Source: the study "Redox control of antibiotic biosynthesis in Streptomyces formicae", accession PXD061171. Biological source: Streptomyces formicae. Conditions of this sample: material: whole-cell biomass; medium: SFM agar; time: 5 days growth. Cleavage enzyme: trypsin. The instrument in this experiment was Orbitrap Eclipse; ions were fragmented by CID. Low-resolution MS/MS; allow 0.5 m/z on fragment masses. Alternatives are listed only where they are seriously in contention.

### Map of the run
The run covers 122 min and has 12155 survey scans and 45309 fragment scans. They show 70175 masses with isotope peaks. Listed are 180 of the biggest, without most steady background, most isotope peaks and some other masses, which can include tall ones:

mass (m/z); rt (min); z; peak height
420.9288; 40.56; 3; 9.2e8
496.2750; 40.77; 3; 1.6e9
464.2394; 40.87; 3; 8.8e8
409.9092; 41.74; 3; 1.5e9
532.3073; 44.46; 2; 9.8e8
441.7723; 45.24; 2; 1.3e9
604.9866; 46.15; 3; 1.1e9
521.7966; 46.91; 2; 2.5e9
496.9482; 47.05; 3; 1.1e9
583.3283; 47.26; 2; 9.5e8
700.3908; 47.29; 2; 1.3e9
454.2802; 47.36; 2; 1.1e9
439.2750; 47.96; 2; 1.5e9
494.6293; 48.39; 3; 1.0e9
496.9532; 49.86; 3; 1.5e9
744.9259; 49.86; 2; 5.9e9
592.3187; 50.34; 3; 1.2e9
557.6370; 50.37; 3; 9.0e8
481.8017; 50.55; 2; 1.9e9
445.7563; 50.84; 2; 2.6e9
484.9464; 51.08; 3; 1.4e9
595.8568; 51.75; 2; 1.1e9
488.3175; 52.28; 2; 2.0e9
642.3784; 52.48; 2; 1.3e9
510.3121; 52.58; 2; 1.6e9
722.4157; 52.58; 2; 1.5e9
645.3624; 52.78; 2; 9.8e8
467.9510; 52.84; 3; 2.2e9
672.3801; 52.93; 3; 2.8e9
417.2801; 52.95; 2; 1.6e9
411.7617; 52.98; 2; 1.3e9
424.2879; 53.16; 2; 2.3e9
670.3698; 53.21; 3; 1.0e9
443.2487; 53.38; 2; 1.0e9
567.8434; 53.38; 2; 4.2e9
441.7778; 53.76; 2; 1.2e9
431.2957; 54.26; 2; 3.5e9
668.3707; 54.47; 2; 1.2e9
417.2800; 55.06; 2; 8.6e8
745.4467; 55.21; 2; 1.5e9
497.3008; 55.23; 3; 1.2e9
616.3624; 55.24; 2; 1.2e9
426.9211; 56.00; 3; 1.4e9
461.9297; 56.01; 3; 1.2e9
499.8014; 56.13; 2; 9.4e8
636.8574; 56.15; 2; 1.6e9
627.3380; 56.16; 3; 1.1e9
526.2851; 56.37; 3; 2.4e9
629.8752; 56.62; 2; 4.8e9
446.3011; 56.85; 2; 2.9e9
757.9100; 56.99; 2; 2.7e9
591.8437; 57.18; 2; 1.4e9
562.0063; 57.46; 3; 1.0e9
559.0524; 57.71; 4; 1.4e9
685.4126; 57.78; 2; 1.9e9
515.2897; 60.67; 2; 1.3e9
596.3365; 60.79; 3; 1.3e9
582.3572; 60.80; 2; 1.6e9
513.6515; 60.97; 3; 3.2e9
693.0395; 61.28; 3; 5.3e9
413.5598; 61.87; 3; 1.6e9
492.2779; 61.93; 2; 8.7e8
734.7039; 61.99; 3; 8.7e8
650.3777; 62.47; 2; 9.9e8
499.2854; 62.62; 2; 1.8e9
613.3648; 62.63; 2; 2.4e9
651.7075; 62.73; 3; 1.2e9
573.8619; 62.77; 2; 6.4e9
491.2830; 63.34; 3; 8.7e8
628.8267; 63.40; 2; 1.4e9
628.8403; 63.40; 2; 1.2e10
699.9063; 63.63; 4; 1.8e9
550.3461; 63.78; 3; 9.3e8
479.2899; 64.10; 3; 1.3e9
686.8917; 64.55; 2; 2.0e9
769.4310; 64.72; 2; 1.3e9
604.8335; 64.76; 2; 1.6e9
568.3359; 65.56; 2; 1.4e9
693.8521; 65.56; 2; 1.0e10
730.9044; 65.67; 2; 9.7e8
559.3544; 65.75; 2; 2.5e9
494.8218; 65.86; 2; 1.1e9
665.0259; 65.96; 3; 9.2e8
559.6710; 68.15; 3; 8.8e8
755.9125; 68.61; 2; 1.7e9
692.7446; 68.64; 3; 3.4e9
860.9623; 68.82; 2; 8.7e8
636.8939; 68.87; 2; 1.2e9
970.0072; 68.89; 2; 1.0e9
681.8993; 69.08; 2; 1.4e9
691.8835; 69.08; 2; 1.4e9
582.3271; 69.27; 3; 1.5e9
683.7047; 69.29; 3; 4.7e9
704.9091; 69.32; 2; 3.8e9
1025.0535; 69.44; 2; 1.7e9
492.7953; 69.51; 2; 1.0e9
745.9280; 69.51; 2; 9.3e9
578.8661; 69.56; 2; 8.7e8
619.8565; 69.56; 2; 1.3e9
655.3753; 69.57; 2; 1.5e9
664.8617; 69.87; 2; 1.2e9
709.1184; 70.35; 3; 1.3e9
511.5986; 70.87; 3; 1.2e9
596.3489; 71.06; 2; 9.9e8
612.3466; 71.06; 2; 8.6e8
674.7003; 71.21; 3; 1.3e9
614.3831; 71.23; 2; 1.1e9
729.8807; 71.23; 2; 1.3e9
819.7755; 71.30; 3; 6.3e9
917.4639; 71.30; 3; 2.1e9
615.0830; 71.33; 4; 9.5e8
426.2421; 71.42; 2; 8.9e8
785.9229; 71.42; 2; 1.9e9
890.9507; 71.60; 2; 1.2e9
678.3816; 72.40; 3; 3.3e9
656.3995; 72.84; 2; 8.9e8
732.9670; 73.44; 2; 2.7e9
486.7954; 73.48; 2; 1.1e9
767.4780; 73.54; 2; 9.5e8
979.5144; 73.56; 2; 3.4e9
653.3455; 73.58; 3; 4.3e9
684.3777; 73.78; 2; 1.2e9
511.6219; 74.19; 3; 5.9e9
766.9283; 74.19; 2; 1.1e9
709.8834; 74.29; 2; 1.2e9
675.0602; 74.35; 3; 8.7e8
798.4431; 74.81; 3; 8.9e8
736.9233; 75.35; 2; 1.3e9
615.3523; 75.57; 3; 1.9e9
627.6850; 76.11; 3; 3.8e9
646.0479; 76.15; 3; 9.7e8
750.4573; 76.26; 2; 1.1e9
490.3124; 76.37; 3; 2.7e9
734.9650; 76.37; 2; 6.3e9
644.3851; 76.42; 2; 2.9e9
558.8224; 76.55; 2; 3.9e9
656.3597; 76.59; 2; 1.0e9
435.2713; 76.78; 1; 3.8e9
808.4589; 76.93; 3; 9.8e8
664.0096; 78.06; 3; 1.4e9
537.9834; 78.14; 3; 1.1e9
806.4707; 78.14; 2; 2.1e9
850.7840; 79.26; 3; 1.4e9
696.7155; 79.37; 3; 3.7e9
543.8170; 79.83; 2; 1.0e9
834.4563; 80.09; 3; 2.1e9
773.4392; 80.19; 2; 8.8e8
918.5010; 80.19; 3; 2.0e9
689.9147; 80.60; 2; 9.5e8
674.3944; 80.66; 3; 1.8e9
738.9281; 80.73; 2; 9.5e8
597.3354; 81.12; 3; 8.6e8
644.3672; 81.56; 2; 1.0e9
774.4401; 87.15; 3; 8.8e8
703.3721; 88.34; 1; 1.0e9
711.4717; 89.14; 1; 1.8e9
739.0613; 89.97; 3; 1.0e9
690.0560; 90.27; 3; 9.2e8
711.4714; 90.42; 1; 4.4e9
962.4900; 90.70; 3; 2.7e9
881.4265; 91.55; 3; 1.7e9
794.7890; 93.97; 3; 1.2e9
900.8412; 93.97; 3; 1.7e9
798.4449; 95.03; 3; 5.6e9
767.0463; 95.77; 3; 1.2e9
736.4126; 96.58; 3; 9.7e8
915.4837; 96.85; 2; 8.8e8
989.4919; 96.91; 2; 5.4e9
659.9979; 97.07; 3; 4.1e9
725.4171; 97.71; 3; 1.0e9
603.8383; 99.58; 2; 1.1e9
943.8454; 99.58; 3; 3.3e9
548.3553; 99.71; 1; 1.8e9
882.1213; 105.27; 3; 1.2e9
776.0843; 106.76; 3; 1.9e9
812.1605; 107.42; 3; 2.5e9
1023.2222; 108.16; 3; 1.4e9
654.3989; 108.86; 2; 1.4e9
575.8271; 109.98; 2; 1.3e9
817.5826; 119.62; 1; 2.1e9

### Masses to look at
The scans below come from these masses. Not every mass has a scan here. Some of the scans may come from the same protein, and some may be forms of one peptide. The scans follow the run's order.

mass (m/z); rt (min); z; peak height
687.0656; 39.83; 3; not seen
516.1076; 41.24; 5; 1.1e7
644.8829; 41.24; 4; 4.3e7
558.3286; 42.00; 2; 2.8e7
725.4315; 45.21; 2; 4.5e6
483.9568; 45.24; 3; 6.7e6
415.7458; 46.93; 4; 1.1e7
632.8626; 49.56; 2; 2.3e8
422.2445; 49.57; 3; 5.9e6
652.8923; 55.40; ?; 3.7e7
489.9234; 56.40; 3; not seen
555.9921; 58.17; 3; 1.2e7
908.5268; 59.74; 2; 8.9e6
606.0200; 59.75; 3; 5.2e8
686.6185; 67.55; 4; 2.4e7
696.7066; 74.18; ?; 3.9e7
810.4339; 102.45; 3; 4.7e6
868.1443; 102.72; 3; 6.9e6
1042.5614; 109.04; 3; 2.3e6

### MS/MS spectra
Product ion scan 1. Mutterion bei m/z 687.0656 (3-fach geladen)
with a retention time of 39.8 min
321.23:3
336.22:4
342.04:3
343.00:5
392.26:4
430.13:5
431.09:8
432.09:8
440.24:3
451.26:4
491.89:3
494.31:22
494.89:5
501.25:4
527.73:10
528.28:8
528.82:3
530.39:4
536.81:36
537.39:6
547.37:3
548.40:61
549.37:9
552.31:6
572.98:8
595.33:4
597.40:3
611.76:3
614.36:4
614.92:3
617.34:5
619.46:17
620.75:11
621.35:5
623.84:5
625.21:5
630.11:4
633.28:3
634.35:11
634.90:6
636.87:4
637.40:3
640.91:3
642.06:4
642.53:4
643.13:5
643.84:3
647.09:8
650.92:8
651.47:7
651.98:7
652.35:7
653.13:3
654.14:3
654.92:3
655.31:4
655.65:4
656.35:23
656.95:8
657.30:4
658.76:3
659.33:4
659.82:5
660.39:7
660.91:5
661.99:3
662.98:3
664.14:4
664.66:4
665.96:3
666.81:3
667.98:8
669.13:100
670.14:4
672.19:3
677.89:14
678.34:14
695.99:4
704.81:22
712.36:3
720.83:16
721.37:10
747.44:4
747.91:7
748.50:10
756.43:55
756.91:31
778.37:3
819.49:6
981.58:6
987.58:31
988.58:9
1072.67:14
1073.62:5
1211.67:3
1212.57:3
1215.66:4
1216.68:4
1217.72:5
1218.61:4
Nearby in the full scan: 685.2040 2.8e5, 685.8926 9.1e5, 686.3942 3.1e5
Explained peaks: y2+ at 548.40, b12++ at 756.43, b7++ at 536.81, y7+ at 987.58, b10++ at 656.35, y7++ at 494.31, y3+ at 619.46, b11++ at 720.83, b7+ at 1072.67, b9++ at 620.75, y4+ at 748.50, y7+ iso1 at 988.58, y2+ iso1 at 549.37, y5+ at 819.49, b7+ iso1 at 1073.62, y1+ at 451.26, y10++ at 637.40
What it could be: {"K[+304.2071]PQQQSAPAAEAPK[+304.2071]": "probable"}

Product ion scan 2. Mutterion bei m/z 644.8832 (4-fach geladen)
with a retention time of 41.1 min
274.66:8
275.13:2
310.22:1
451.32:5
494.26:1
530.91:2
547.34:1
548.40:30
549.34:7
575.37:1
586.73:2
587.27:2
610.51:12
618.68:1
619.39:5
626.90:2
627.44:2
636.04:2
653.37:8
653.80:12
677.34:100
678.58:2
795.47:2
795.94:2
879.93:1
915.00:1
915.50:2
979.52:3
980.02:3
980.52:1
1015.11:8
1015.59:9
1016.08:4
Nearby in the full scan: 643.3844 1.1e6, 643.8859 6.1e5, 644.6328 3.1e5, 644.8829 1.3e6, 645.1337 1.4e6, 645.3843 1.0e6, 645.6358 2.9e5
Compared with scan 1, this peptide measures about 517.33 Da heavier. Recurring here: that scan's y1+, y2+ and y3+. Moved by the same mass, divided by the ion's charge: that scan's b7++ to 795.47 (b9++ here), b11++ to 979.52 (b13++ here), b12++ to 1015.11 (b14++ here).
Explained peaks: b14+++ at 677.34, y2+ at 548.40, b12+++ at 610.51, b13+++ at 653.80, y2++ at 274.66, b14++ at 1015.11, y2+ iso1 at 549.34, y3+ at 619.39, y1+ at 451.32, b13++ at 979.52, b9++ at 795.47
What it could be: {"[+304.2071]-GRK[+304.2071]PQQQSAPAAEAPK[+304.2071]": "probable"}

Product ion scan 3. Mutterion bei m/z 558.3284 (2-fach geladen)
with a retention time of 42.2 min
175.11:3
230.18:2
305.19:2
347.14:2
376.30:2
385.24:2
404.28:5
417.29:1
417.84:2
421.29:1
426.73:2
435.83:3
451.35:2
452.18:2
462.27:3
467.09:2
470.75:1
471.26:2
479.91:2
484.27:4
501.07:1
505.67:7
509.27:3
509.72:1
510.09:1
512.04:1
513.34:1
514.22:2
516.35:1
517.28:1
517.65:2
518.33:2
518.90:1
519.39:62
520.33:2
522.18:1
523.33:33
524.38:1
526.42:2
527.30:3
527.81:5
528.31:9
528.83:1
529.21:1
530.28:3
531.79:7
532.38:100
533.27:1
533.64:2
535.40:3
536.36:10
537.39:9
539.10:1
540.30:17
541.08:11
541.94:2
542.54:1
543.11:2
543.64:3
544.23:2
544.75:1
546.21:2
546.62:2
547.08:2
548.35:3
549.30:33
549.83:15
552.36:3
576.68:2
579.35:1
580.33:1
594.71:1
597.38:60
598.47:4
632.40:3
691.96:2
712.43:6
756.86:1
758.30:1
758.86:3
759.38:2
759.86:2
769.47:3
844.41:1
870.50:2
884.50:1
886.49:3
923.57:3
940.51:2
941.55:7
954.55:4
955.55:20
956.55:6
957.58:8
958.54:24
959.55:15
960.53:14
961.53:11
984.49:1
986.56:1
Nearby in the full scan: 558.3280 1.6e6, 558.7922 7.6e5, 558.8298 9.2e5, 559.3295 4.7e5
Explained peaks: b2+ at 519.39, y5+ at 597.38, precursor-H2O++ at 549.30, b6+ at 941.55, y6+ at 712.43, b1+ at 404.28, y4+ at 484.27, y5+ iso1 at 598.47, b4+ at 769.47, b3+ at 632.40, y1+ at 175.11, b6-H2O+ at 923.57, b2+ iso1 at 520.33
What it could be: {"[+304.2071]-VDIHTAR": "secure"}

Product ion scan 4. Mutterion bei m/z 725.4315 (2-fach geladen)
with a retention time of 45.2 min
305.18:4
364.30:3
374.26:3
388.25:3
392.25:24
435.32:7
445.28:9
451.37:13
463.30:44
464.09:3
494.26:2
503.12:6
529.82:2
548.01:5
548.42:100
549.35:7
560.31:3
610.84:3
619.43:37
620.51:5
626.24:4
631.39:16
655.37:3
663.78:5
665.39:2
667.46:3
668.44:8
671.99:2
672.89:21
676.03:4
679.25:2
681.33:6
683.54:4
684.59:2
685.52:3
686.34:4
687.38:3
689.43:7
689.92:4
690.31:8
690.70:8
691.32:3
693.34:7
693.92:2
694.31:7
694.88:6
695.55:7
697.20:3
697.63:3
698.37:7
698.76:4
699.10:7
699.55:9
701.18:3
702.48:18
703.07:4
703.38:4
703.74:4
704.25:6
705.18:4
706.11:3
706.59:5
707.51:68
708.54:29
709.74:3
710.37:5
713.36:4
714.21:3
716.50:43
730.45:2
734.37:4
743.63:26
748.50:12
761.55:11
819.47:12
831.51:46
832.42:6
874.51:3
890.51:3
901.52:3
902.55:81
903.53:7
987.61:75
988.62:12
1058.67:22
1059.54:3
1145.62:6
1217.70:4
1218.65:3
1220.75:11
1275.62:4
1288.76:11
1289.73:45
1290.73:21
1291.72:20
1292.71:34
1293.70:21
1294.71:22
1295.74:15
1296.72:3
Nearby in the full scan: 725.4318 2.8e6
Relative to scan 1, the neutral mass is about 609.33 Da lighter. The peaks in common include that scan's y1+, y2+, y3+, y4+, y5+ and y7+. Moved by the same mass: that scan's b7+ to 463.30 (b2+ here).
Explained peaks: y2+ at 548.42, b7+ at 902.55, y7+ at 987.61, b6+ at 831.51, b2+ at 463.30, precursor-H2O++ at 716.50, y3+ at 619.43, b1+ at 392.25, y8+ at 1058.67, b5+ at 702.48, b4+ at 631.39, y1+ at 451.37, y5+ at 819.47, y4+ at 748.50, y7+ iso1 at 988.62, b2-H2O+ at 445.28, b7+ iso1 at 903.53, a2+ at 435.32, y2+ iso1 at 549.35, b6+ iso1 at 832.42, y3+ iso1 at 620.51, a7+ at 874.51, a1+ at 364.30, y6+ at 890.51, y8+ iso1 at 1059.54, b3+ at 560.31, y4-H2O+ at 730.45
What it could be: {"[+304.2071]-SAPAAEAPK[+304.2071]": "secure"}

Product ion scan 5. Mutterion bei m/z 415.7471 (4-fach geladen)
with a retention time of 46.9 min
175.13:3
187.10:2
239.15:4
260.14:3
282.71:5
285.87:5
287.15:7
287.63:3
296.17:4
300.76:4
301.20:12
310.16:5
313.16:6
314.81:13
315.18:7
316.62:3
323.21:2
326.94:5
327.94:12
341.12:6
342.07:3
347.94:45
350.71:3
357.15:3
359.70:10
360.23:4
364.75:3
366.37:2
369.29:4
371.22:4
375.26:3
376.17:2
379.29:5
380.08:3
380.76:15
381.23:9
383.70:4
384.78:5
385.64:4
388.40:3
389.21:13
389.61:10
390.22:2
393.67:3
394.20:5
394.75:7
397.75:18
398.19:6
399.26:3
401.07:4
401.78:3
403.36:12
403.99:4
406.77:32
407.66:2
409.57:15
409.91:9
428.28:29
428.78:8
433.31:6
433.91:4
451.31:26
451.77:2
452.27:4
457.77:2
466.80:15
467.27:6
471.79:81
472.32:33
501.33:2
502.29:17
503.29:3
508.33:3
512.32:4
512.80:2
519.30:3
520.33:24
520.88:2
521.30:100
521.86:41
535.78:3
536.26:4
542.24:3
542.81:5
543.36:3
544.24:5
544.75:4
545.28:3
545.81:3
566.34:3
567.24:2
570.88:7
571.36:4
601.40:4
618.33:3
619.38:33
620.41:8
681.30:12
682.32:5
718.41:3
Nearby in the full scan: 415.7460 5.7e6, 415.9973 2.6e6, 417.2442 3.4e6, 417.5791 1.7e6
Explained peaks: y9++ at 521.30, y8++ at 471.79, y9+++ at 347.94, b4+ at 619.38, y7++ at 428.28, b3+ at 520.33, b3-H2O+ at 502.29, b6++ at 403.36, y10+++ at 381.23, b4+ iso1 at 620.41, b2+ at 433.31, b3-H2O+ iso1 at 503.29, b5+ at 718.41, y1+ at 175.13
What it could be: {"[+304.2071]-AGSVVSPLHHPVR": "secure"}

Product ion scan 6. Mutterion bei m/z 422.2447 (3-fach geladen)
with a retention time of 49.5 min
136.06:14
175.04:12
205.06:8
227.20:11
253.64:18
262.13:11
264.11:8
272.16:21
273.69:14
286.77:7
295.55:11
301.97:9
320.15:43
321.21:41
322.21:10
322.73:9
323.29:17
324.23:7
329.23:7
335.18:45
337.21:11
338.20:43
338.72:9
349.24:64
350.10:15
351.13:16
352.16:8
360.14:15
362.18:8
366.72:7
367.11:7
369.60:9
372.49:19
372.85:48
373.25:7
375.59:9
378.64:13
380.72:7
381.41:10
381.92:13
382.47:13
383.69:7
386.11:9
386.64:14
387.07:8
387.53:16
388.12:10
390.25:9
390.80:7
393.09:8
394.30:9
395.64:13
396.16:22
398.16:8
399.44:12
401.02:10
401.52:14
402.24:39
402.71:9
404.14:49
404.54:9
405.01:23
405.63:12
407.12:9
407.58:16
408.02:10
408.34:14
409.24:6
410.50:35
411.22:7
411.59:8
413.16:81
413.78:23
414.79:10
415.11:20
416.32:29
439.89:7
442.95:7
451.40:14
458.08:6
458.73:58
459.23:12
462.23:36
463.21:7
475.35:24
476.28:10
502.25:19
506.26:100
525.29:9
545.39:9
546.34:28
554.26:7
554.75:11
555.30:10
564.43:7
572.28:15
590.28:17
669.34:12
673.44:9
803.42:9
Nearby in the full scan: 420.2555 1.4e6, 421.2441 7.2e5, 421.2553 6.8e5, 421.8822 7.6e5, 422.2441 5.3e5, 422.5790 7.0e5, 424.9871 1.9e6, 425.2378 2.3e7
Explained peaks: y3+ at 349.24, b6++ at 458.73, b4++ at 338.20, b5++ at 402.24, y4+ at 462.23, b3+ at 546.34, b2+ at 475.35, b7++ at 502.25, y5+ at 590.28, y6++ at 360.14, y3+ iso1 at 350.10, y1+ or y3++ at 175.04, y2+ at 262.13, b2+ iso1 at 476.28, b5+ at 803.42, b4-H2O++ at 329.23, y5-H2O++ at 286.77, y4+ iso1 at 463.21
What it could be: {"[+304.2071]-AVAEQLSSR": "probable"}

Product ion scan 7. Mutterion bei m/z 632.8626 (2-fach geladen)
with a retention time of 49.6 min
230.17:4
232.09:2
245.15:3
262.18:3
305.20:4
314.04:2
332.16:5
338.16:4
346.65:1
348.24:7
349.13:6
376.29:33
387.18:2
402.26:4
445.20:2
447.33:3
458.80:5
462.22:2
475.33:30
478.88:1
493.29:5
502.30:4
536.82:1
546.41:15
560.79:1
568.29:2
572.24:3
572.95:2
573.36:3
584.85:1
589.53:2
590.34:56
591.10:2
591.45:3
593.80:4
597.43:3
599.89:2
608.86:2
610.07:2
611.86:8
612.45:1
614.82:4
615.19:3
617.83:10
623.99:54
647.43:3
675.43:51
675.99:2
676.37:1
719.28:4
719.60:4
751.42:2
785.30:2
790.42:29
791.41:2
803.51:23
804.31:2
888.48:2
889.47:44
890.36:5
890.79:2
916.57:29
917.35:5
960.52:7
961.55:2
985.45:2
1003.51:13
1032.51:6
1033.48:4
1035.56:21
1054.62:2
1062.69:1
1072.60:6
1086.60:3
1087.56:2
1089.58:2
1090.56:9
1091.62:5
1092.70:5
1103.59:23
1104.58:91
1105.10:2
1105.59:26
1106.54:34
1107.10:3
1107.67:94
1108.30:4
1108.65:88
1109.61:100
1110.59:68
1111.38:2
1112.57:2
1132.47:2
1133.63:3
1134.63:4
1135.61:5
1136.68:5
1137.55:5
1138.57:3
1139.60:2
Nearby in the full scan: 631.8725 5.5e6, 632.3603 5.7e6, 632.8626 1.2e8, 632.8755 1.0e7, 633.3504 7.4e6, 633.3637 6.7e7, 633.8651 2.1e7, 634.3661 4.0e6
Same neutral mass as scan 6, at another charge and at about the same time. The peaks in common include scan 6's b2+, b3+, b5+, y2+, y4+ and y5+.
Explained peaks: y5+ at 590.34, precursor-H2O++ at 623.99, b4+ at 675.43, y8+ at 889.47, b1+ at 376.29, b2+ at 475.33, y7+ at 790.42, b6+ at 916.57, b5+ at 803.51, b3+ at 546.41, b7+ at 1003.51, b8+ at 1090.56, a1+ at 348.24, b8-H2O+ at 1072.60, y3-NH3+ at 332.16, y8+ iso1 at 890.36, b8+ iso1 at 1091.62, a4+ at 647.43, y2-NH3+ at 245.15, y5-H2O+ at 572.24, a2+ at 447.33, y2+ at 262.18, y4+ at 462.22, y7+ iso1 at 791.41
What it could be: {"[+304.2071]-AVAEQLSSR": "secure"}

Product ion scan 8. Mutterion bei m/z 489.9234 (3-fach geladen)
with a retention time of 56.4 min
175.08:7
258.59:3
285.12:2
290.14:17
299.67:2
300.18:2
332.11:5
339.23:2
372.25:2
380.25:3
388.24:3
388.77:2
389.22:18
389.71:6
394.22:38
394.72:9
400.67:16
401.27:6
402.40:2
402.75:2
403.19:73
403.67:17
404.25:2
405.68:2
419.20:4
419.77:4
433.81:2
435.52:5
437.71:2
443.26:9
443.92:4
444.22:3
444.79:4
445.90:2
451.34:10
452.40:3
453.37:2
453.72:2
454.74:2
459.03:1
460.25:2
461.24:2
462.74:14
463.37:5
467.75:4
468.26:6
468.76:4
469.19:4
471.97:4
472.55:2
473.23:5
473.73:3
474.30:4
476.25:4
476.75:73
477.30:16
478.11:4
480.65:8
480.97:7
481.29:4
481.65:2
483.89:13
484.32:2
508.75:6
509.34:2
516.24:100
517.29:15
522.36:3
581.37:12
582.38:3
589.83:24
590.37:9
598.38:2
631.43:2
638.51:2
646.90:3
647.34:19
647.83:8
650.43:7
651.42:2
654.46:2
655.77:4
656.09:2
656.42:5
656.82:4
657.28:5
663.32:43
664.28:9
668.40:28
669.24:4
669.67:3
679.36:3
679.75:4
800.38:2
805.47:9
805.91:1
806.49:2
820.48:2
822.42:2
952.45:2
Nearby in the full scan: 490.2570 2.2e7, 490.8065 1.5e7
Explained peaks: y4+ at 516.24, b5++ at 476.75, b4++ at 403.19, y5+ at 663.32, b4-H2O++ at 394.22, b3+ at 668.40, b7++ at 589.83, b8++ at 647.34, y2+ at 290.14, y6++ at 400.67, y4+ iso1 at 517.29, precursor-H2O+++ at 483.89, b2+ at 581.37, b4+ at 805.47, y5+ iso1 at 664.28, b3-H2O+ at 650.43, y1+ at 175.08, b1+ at 468.26, y5++ at 332.11, b3+ iso1 at 669.24, y3+ at 419.20, b2+ iso1 at 582.38, y4++ at 258.59, y6+ at 800.38, b5+ at 952.45, b3-H2O+ iso1 at 651.42
What it could be: {"[+304.2071]-YISHFPEDR": "secure"}

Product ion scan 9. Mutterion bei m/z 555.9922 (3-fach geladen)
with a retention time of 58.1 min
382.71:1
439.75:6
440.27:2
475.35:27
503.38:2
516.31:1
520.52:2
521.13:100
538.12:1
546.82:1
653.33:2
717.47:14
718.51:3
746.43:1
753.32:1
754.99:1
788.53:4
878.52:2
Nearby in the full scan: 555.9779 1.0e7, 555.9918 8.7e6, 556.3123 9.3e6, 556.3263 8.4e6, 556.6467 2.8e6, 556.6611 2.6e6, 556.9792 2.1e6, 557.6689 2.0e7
Explained peaks: a2+ or y8++ at 475.35, b4+ at 717.47, y7++ at 439.75, b5+ at 788.53, b4+ iso1 at 718.51, y5+ at 653.33, y7+ at 878.52, b2+ at 503.38, y4+ at 516.31
What it could be: {"[+304.2071]-VVVDAPQHELVR": "secure"}

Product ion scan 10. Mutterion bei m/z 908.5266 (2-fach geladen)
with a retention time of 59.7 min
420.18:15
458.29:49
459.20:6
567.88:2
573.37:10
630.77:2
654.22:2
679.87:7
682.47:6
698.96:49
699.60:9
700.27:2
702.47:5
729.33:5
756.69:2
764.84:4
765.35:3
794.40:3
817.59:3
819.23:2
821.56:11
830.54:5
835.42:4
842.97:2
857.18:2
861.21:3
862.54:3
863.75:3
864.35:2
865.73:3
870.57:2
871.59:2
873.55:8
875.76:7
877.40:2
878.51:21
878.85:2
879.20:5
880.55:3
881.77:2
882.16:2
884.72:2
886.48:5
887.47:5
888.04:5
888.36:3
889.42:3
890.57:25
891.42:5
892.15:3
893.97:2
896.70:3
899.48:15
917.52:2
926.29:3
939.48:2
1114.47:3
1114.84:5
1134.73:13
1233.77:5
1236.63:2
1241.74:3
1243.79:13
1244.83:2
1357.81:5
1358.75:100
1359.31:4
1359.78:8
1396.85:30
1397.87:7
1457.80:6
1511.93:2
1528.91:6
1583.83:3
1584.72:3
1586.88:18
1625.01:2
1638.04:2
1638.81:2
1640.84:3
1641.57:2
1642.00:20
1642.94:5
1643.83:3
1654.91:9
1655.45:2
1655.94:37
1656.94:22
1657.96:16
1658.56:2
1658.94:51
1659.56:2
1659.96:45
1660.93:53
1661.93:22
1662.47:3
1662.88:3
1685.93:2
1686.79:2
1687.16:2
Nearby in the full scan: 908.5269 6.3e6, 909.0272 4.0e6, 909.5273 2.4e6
Explained peaks: b6+ at 1358.75, y9++ at 698.96, y4+ at 458.29, y9+ at 1396.85, b9+ at 1642.00, b1+ at 420.18, precursor-H2O++ at 899.48, y7+ at 1134.73, b5+ at 1243.79, b9++ at 821.56, y5+ at 573.37, y9+ iso1 at 1397.87, y4+ iso1 at 459.20, b3+ at 682.47, b7+ at 1457.80, b8+ at 1528.91, b4+ at 1114.84, b9+ iso1 at 1642.94, y6+ at 702.47, y8+ at 1233.77, b8-NH3+ at 1511.93, b9-NH3+ at 1625.01, b5+ iso1 at 1244.83
What it could be: {"[+304.2071]-DYVK[+304.2071]EDVAIR": "secure"}

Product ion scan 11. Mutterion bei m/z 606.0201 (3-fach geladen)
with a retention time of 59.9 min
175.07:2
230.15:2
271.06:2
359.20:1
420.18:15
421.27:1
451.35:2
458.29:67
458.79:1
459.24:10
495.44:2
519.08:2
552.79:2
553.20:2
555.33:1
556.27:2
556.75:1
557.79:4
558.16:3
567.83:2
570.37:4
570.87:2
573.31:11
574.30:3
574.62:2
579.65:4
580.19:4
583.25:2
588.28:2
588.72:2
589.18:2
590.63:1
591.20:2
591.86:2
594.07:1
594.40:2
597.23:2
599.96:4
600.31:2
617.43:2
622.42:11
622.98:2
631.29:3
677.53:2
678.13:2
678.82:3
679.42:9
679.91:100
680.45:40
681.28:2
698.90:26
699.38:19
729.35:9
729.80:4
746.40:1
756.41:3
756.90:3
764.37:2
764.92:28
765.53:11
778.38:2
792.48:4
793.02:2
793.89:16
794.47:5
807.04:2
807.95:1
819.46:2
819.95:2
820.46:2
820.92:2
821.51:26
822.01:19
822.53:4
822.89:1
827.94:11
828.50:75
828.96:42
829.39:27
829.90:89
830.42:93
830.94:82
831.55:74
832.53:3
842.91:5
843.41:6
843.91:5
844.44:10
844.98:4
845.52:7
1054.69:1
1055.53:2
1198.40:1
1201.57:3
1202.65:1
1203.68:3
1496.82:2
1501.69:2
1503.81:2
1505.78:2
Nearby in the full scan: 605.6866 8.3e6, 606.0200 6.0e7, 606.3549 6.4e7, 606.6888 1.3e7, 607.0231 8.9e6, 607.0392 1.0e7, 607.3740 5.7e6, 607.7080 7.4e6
Same neutral mass as scan 10, in a different charge state and at about the same time. Recurring here: that scan's b1+, b9++, y4+, y5+ and y9++.
Explained peaks: b6++ at 679.91, y4+ at 458.29, b8++ at 764.92, y9++ at 698.90, b9++ at 821.51, b1+ at 420.18, y5+ at 573.31, b5++ at 622.42, b7++ at 729.35, b4++ at 557.79, y5+ iso1 at 574.30, precursor-H2O+++ at 600.31, b1+ iso1 at 421.27
What it could be: {"[+304.2071]-DYVK[+304.2071]EDVAIR": "secure"}

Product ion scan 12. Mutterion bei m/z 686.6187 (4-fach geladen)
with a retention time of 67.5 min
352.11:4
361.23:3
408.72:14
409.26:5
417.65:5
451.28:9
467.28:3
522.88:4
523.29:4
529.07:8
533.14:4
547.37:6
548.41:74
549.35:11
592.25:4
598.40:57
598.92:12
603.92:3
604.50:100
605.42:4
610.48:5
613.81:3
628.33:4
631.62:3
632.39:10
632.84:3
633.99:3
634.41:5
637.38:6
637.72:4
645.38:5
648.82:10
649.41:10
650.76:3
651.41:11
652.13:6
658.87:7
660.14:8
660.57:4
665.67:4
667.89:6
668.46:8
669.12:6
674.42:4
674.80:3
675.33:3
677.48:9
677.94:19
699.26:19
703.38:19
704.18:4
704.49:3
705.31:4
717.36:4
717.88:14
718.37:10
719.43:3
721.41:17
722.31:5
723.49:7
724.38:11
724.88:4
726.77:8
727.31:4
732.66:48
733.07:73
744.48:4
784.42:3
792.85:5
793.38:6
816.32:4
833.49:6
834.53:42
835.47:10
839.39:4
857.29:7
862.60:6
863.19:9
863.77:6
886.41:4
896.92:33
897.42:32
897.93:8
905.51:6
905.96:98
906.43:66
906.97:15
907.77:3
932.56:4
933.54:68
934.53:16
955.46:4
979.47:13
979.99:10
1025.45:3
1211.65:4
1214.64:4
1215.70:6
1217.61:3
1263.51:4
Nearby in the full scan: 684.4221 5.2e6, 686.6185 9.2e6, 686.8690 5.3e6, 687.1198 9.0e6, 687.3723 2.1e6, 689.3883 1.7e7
Explained peaks: y13+++ at 604.50, y13++ at 905.96, y2+ at 548.41, b17+++ at 733.07, b6+ at 933.54, b5+ at 834.53, b16+++ at 699.26, b4-H2O+ at 703.38, b4+ at 721.41, b6+ iso1 at 934.53, b15++ at 979.47, y2+ iso1 at 549.35, y10++ at 724.38, b5+ iso1 at 835.47, y3-NH3+ at 632.39, y3+ at 649.41, b9++ at 648.82, y1+ at 451.28, b4+ iso1 at 722.31, b3+ at 634.41
What it could be: {"[+304.2071]-EEASLVPEHLNTFGEHTPK[+304.2071]": "secure"}

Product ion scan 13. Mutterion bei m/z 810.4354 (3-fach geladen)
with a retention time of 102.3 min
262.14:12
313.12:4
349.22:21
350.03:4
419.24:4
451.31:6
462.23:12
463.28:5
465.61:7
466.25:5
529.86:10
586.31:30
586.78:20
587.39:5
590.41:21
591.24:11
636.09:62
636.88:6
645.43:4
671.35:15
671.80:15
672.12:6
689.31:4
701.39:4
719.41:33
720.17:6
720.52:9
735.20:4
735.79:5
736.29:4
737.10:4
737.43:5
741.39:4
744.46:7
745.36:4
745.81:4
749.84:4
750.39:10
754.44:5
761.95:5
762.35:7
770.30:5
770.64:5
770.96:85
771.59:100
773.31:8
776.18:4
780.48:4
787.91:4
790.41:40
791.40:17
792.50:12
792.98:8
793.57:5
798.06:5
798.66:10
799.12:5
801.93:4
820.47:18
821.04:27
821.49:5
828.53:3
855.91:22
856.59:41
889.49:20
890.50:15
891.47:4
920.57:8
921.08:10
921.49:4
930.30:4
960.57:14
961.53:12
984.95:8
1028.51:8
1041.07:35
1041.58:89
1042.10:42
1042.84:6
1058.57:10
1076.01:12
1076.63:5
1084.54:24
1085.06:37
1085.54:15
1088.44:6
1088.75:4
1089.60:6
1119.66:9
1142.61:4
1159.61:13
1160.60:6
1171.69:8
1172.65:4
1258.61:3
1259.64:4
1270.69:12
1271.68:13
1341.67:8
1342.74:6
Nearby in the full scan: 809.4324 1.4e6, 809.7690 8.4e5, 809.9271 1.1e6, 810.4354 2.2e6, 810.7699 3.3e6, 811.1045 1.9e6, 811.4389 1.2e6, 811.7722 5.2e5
Against scan 6, this peptide measures about 1164.57 Da heavier. The peaks in common include that scan's y2+, y3+, y4+ and y5+. Moved by the same mass, divided by the ion's charge: that scan's b4++ to 920.57 (b15++ here), b5++ to 984.95 (b16++ here), b6++ to 1041.07 (b17++ here).
Explained peaks: b12++ at 770.96, b9++ at 636.09, y7+ at 790.41, b18++ at 1085.06, b17++ at 1041.07, y6+ at 719.41, b8++ at 586.31, b14++ at 855.91, y5+ at 590.41, y3+ at 349.22, y8+ at 889.49, b13++ at 820.47, y7+ iso1 at 791.40, b10++ at 671.80, y9+ at 960.57, y11+ at 1159.61, b9+ at 1270.69, y2+ at 262.14, y4+ at 462.23, y5+ iso1 at 591.24, b7++ at 529.86, y14++ at 750.39, b7+ at 1058.57, b16++ at 984.95, b10+ at 1341.67, b15++ at 920.57, b8+ at 1171.69, b4+ at 744.46, y11+ iso1 at 1160.60, b10+ iso1 at 1342.74, y4+ iso1 at 463.28, y6-H2O+ at 701.39, b4+ iso1 at 745.36, b8+ iso1 at 1172.65, y3+ iso1 at 350.03, y10+ at 1088.75, b3+ at 645.43, y11-NH3+ at 1142.61, b1+ at 419.24, y12+ at 1258.61
What it could be: {"[+304.2071]-NPEVDAQLVAQAVAEQLSSR": "secure"}

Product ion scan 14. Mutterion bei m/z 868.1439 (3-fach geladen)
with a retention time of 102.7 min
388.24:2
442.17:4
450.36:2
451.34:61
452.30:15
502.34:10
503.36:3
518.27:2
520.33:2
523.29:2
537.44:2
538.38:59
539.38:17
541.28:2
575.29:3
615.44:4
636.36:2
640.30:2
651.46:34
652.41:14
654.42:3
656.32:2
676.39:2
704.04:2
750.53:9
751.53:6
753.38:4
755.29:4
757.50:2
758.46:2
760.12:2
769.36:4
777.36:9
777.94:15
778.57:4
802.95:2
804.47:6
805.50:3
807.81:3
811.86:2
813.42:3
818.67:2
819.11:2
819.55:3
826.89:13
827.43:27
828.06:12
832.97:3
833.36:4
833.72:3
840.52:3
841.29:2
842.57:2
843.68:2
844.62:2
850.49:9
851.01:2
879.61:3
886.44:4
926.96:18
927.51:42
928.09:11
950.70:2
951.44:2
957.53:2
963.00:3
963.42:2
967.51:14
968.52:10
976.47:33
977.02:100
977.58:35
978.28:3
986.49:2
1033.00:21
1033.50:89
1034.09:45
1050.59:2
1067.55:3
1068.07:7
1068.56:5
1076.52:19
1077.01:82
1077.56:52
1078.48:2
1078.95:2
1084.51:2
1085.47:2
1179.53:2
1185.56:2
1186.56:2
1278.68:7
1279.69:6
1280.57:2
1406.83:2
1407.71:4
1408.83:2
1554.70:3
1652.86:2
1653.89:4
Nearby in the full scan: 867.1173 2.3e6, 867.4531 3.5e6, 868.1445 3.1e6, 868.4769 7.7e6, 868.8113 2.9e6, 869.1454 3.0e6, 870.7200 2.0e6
Explained peaks: b15++ at 1033.50, b16++ at 1077.01, y1+ at 451.34, y2+ at 538.38, y3+ at 651.46, b14++ at 976.47, b13++ at 926.96, y2+ iso1 at 539.38, y1+ iso1 at 452.30, b5+ at 967.51, y3+ iso1 at 652.41, b11++ at 826.89, b5+ iso1 at 968.52, y4+ at 750.53, b10++ at 777.36, b8+ at 1278.68, b8+ iso1 at 1279.69, b4+ at 804.47, b4+ iso1 at 805.50, y5+ at 879.61, b3+ at 676.39, b11+ at 1652.86
What it could be: {"[+304.2071]-GQWQYPDVQFVAEVISK[+304.2071]": "secure"}

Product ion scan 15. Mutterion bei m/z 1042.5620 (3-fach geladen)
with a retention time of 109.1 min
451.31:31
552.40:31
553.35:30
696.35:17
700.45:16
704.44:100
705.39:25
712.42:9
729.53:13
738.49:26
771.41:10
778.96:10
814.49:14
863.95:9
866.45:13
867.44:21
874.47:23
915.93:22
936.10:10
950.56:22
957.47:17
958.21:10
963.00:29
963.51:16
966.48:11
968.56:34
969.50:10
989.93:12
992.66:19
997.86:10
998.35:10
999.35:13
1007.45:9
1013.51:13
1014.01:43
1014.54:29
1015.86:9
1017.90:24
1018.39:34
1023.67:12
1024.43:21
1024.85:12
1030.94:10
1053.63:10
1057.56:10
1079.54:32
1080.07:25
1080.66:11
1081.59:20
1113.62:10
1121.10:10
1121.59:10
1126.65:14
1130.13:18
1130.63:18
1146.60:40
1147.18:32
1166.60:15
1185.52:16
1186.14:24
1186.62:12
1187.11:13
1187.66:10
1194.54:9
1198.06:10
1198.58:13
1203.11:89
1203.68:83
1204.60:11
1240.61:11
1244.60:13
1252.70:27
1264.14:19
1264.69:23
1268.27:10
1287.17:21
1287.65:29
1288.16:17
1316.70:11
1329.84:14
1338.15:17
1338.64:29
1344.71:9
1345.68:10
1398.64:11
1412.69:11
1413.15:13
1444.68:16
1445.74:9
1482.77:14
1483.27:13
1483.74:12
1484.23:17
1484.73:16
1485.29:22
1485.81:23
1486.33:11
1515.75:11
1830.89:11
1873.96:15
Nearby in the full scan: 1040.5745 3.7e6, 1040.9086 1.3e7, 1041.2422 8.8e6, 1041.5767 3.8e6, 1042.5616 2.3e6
Explained peaks: b16-H2O++ at 1014.01, y6+ at 968.56, b17++ at 1079.54, y1+ at 451.31, y2+ at 552.40, b21++ at 1287.65, y4+ at 738.49, b14++ at 915.93, y6-H2O+ at 950.56, y5+ at 867.44, y7+ at 1081.59, b22++ at 1338.15, b15-H2O++ at 957.47, b3+ at 696.35, b10+ at 1444.68, b7+ at 1126.65, b13++ at 866.45, b6+ at 1013.51, b8+ at 1240.61, b15++ at 966.48, b14+ at 1830.89, b11+ at 1515.75, y6+ iso1 at 969.50, b18-H2O++ at 1121.10, y17++ at 1057.56, b10+ iso1 at 1445.74
What it could be: {"[+304.2071]-IDYPGYLNGFATDVTLLTEDATK[+304.2071]": "probable"}

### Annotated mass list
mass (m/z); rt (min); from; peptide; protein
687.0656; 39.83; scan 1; K[+304.2071]PQQQSAPAAEAPK[+304.2071]; rpsC
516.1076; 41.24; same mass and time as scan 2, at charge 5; [+304.2071]-GRK[+304.2071]PQQQSAPAAEAPK[+304.2071]; rpsC
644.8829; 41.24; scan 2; [+304.2071]-GRK[+304.2071]PQQQSAPAAEAPK[+304.2071]; rpsC
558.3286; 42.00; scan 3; [+304.2071]-VDIHTAR; rpsC
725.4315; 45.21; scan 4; [+304.2071]-SAPAAEAPK[+304.2071]; rpsC
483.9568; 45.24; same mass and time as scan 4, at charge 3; [+304.2071]-SAPAAEAPK[+304.2071]; rpsC
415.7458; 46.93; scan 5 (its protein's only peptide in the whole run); [+304.2071]-AGSVVSPLHHPVR; Non-ribosomal peptide synthetase (A0A291Q341) (rests on one peptide)
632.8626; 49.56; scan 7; [+304.2071]-AVAEQLSSR; rpsC
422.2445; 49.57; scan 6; [+304.2071]-AVAEQLSSR; rpsC
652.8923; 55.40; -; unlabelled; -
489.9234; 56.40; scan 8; [+304.2071]-YISHFPEDR; pckG
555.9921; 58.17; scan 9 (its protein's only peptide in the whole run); [+304.2071]-VVVDAPQHELVR; Nucleoside phosphorylase domain-containing protein (A0A291QKW7) (rests on one peptide)
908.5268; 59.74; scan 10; [+304.2071]-DYVK[+304.2071]EDVAIR; rpsC
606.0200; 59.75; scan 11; [+304.2071]-DYVK[+304.2071]EDVAIR; rpsC
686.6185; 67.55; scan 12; [+304.2071]-EEASLVPEHLNTFGEHTPK[+304.2071]; pckG
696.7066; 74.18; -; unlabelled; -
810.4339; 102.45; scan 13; [+304.2071]-NPEVDAQLVAQAVAEQLSSR; rpsC
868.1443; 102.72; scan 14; [+304.2071]-GQWQYPDVQFVAEVISK[+304.2071]; Putative restriction endonuclease domain-containing protein (A0A291QAB6)
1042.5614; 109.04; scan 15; [+304.2071]-IDYPGYLNGFATDVTLLTEDATK[+304.2071]; Putative restriction endonuclease domain-containing protein (A0A291QAB6)

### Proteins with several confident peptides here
- Scans 1, 2, 3, 4, 6, 7, 10, 11 and 13: 7 peptides of Small ribosomal subunit protein uS3 (rpsC, A0A291QDP0). These scans cover residues 30-39, 65-71, 107-126 and 247-262 of its 280 residues.
- Scans 8 and 12: 2 peptides of Phosphoenolpyruvate carboxykinase [GTP] (pckG, A0A291QF74). These scans cover residues 211-219 and 588-606 of its 620 residues.
- Scans 14 and 15: 2 peptides of Putative restriction endonuclease domain-containing protein (KY5_3611, A0A291QAB6). These scans cover residues 80-102 and 106-122 of its 196 residues.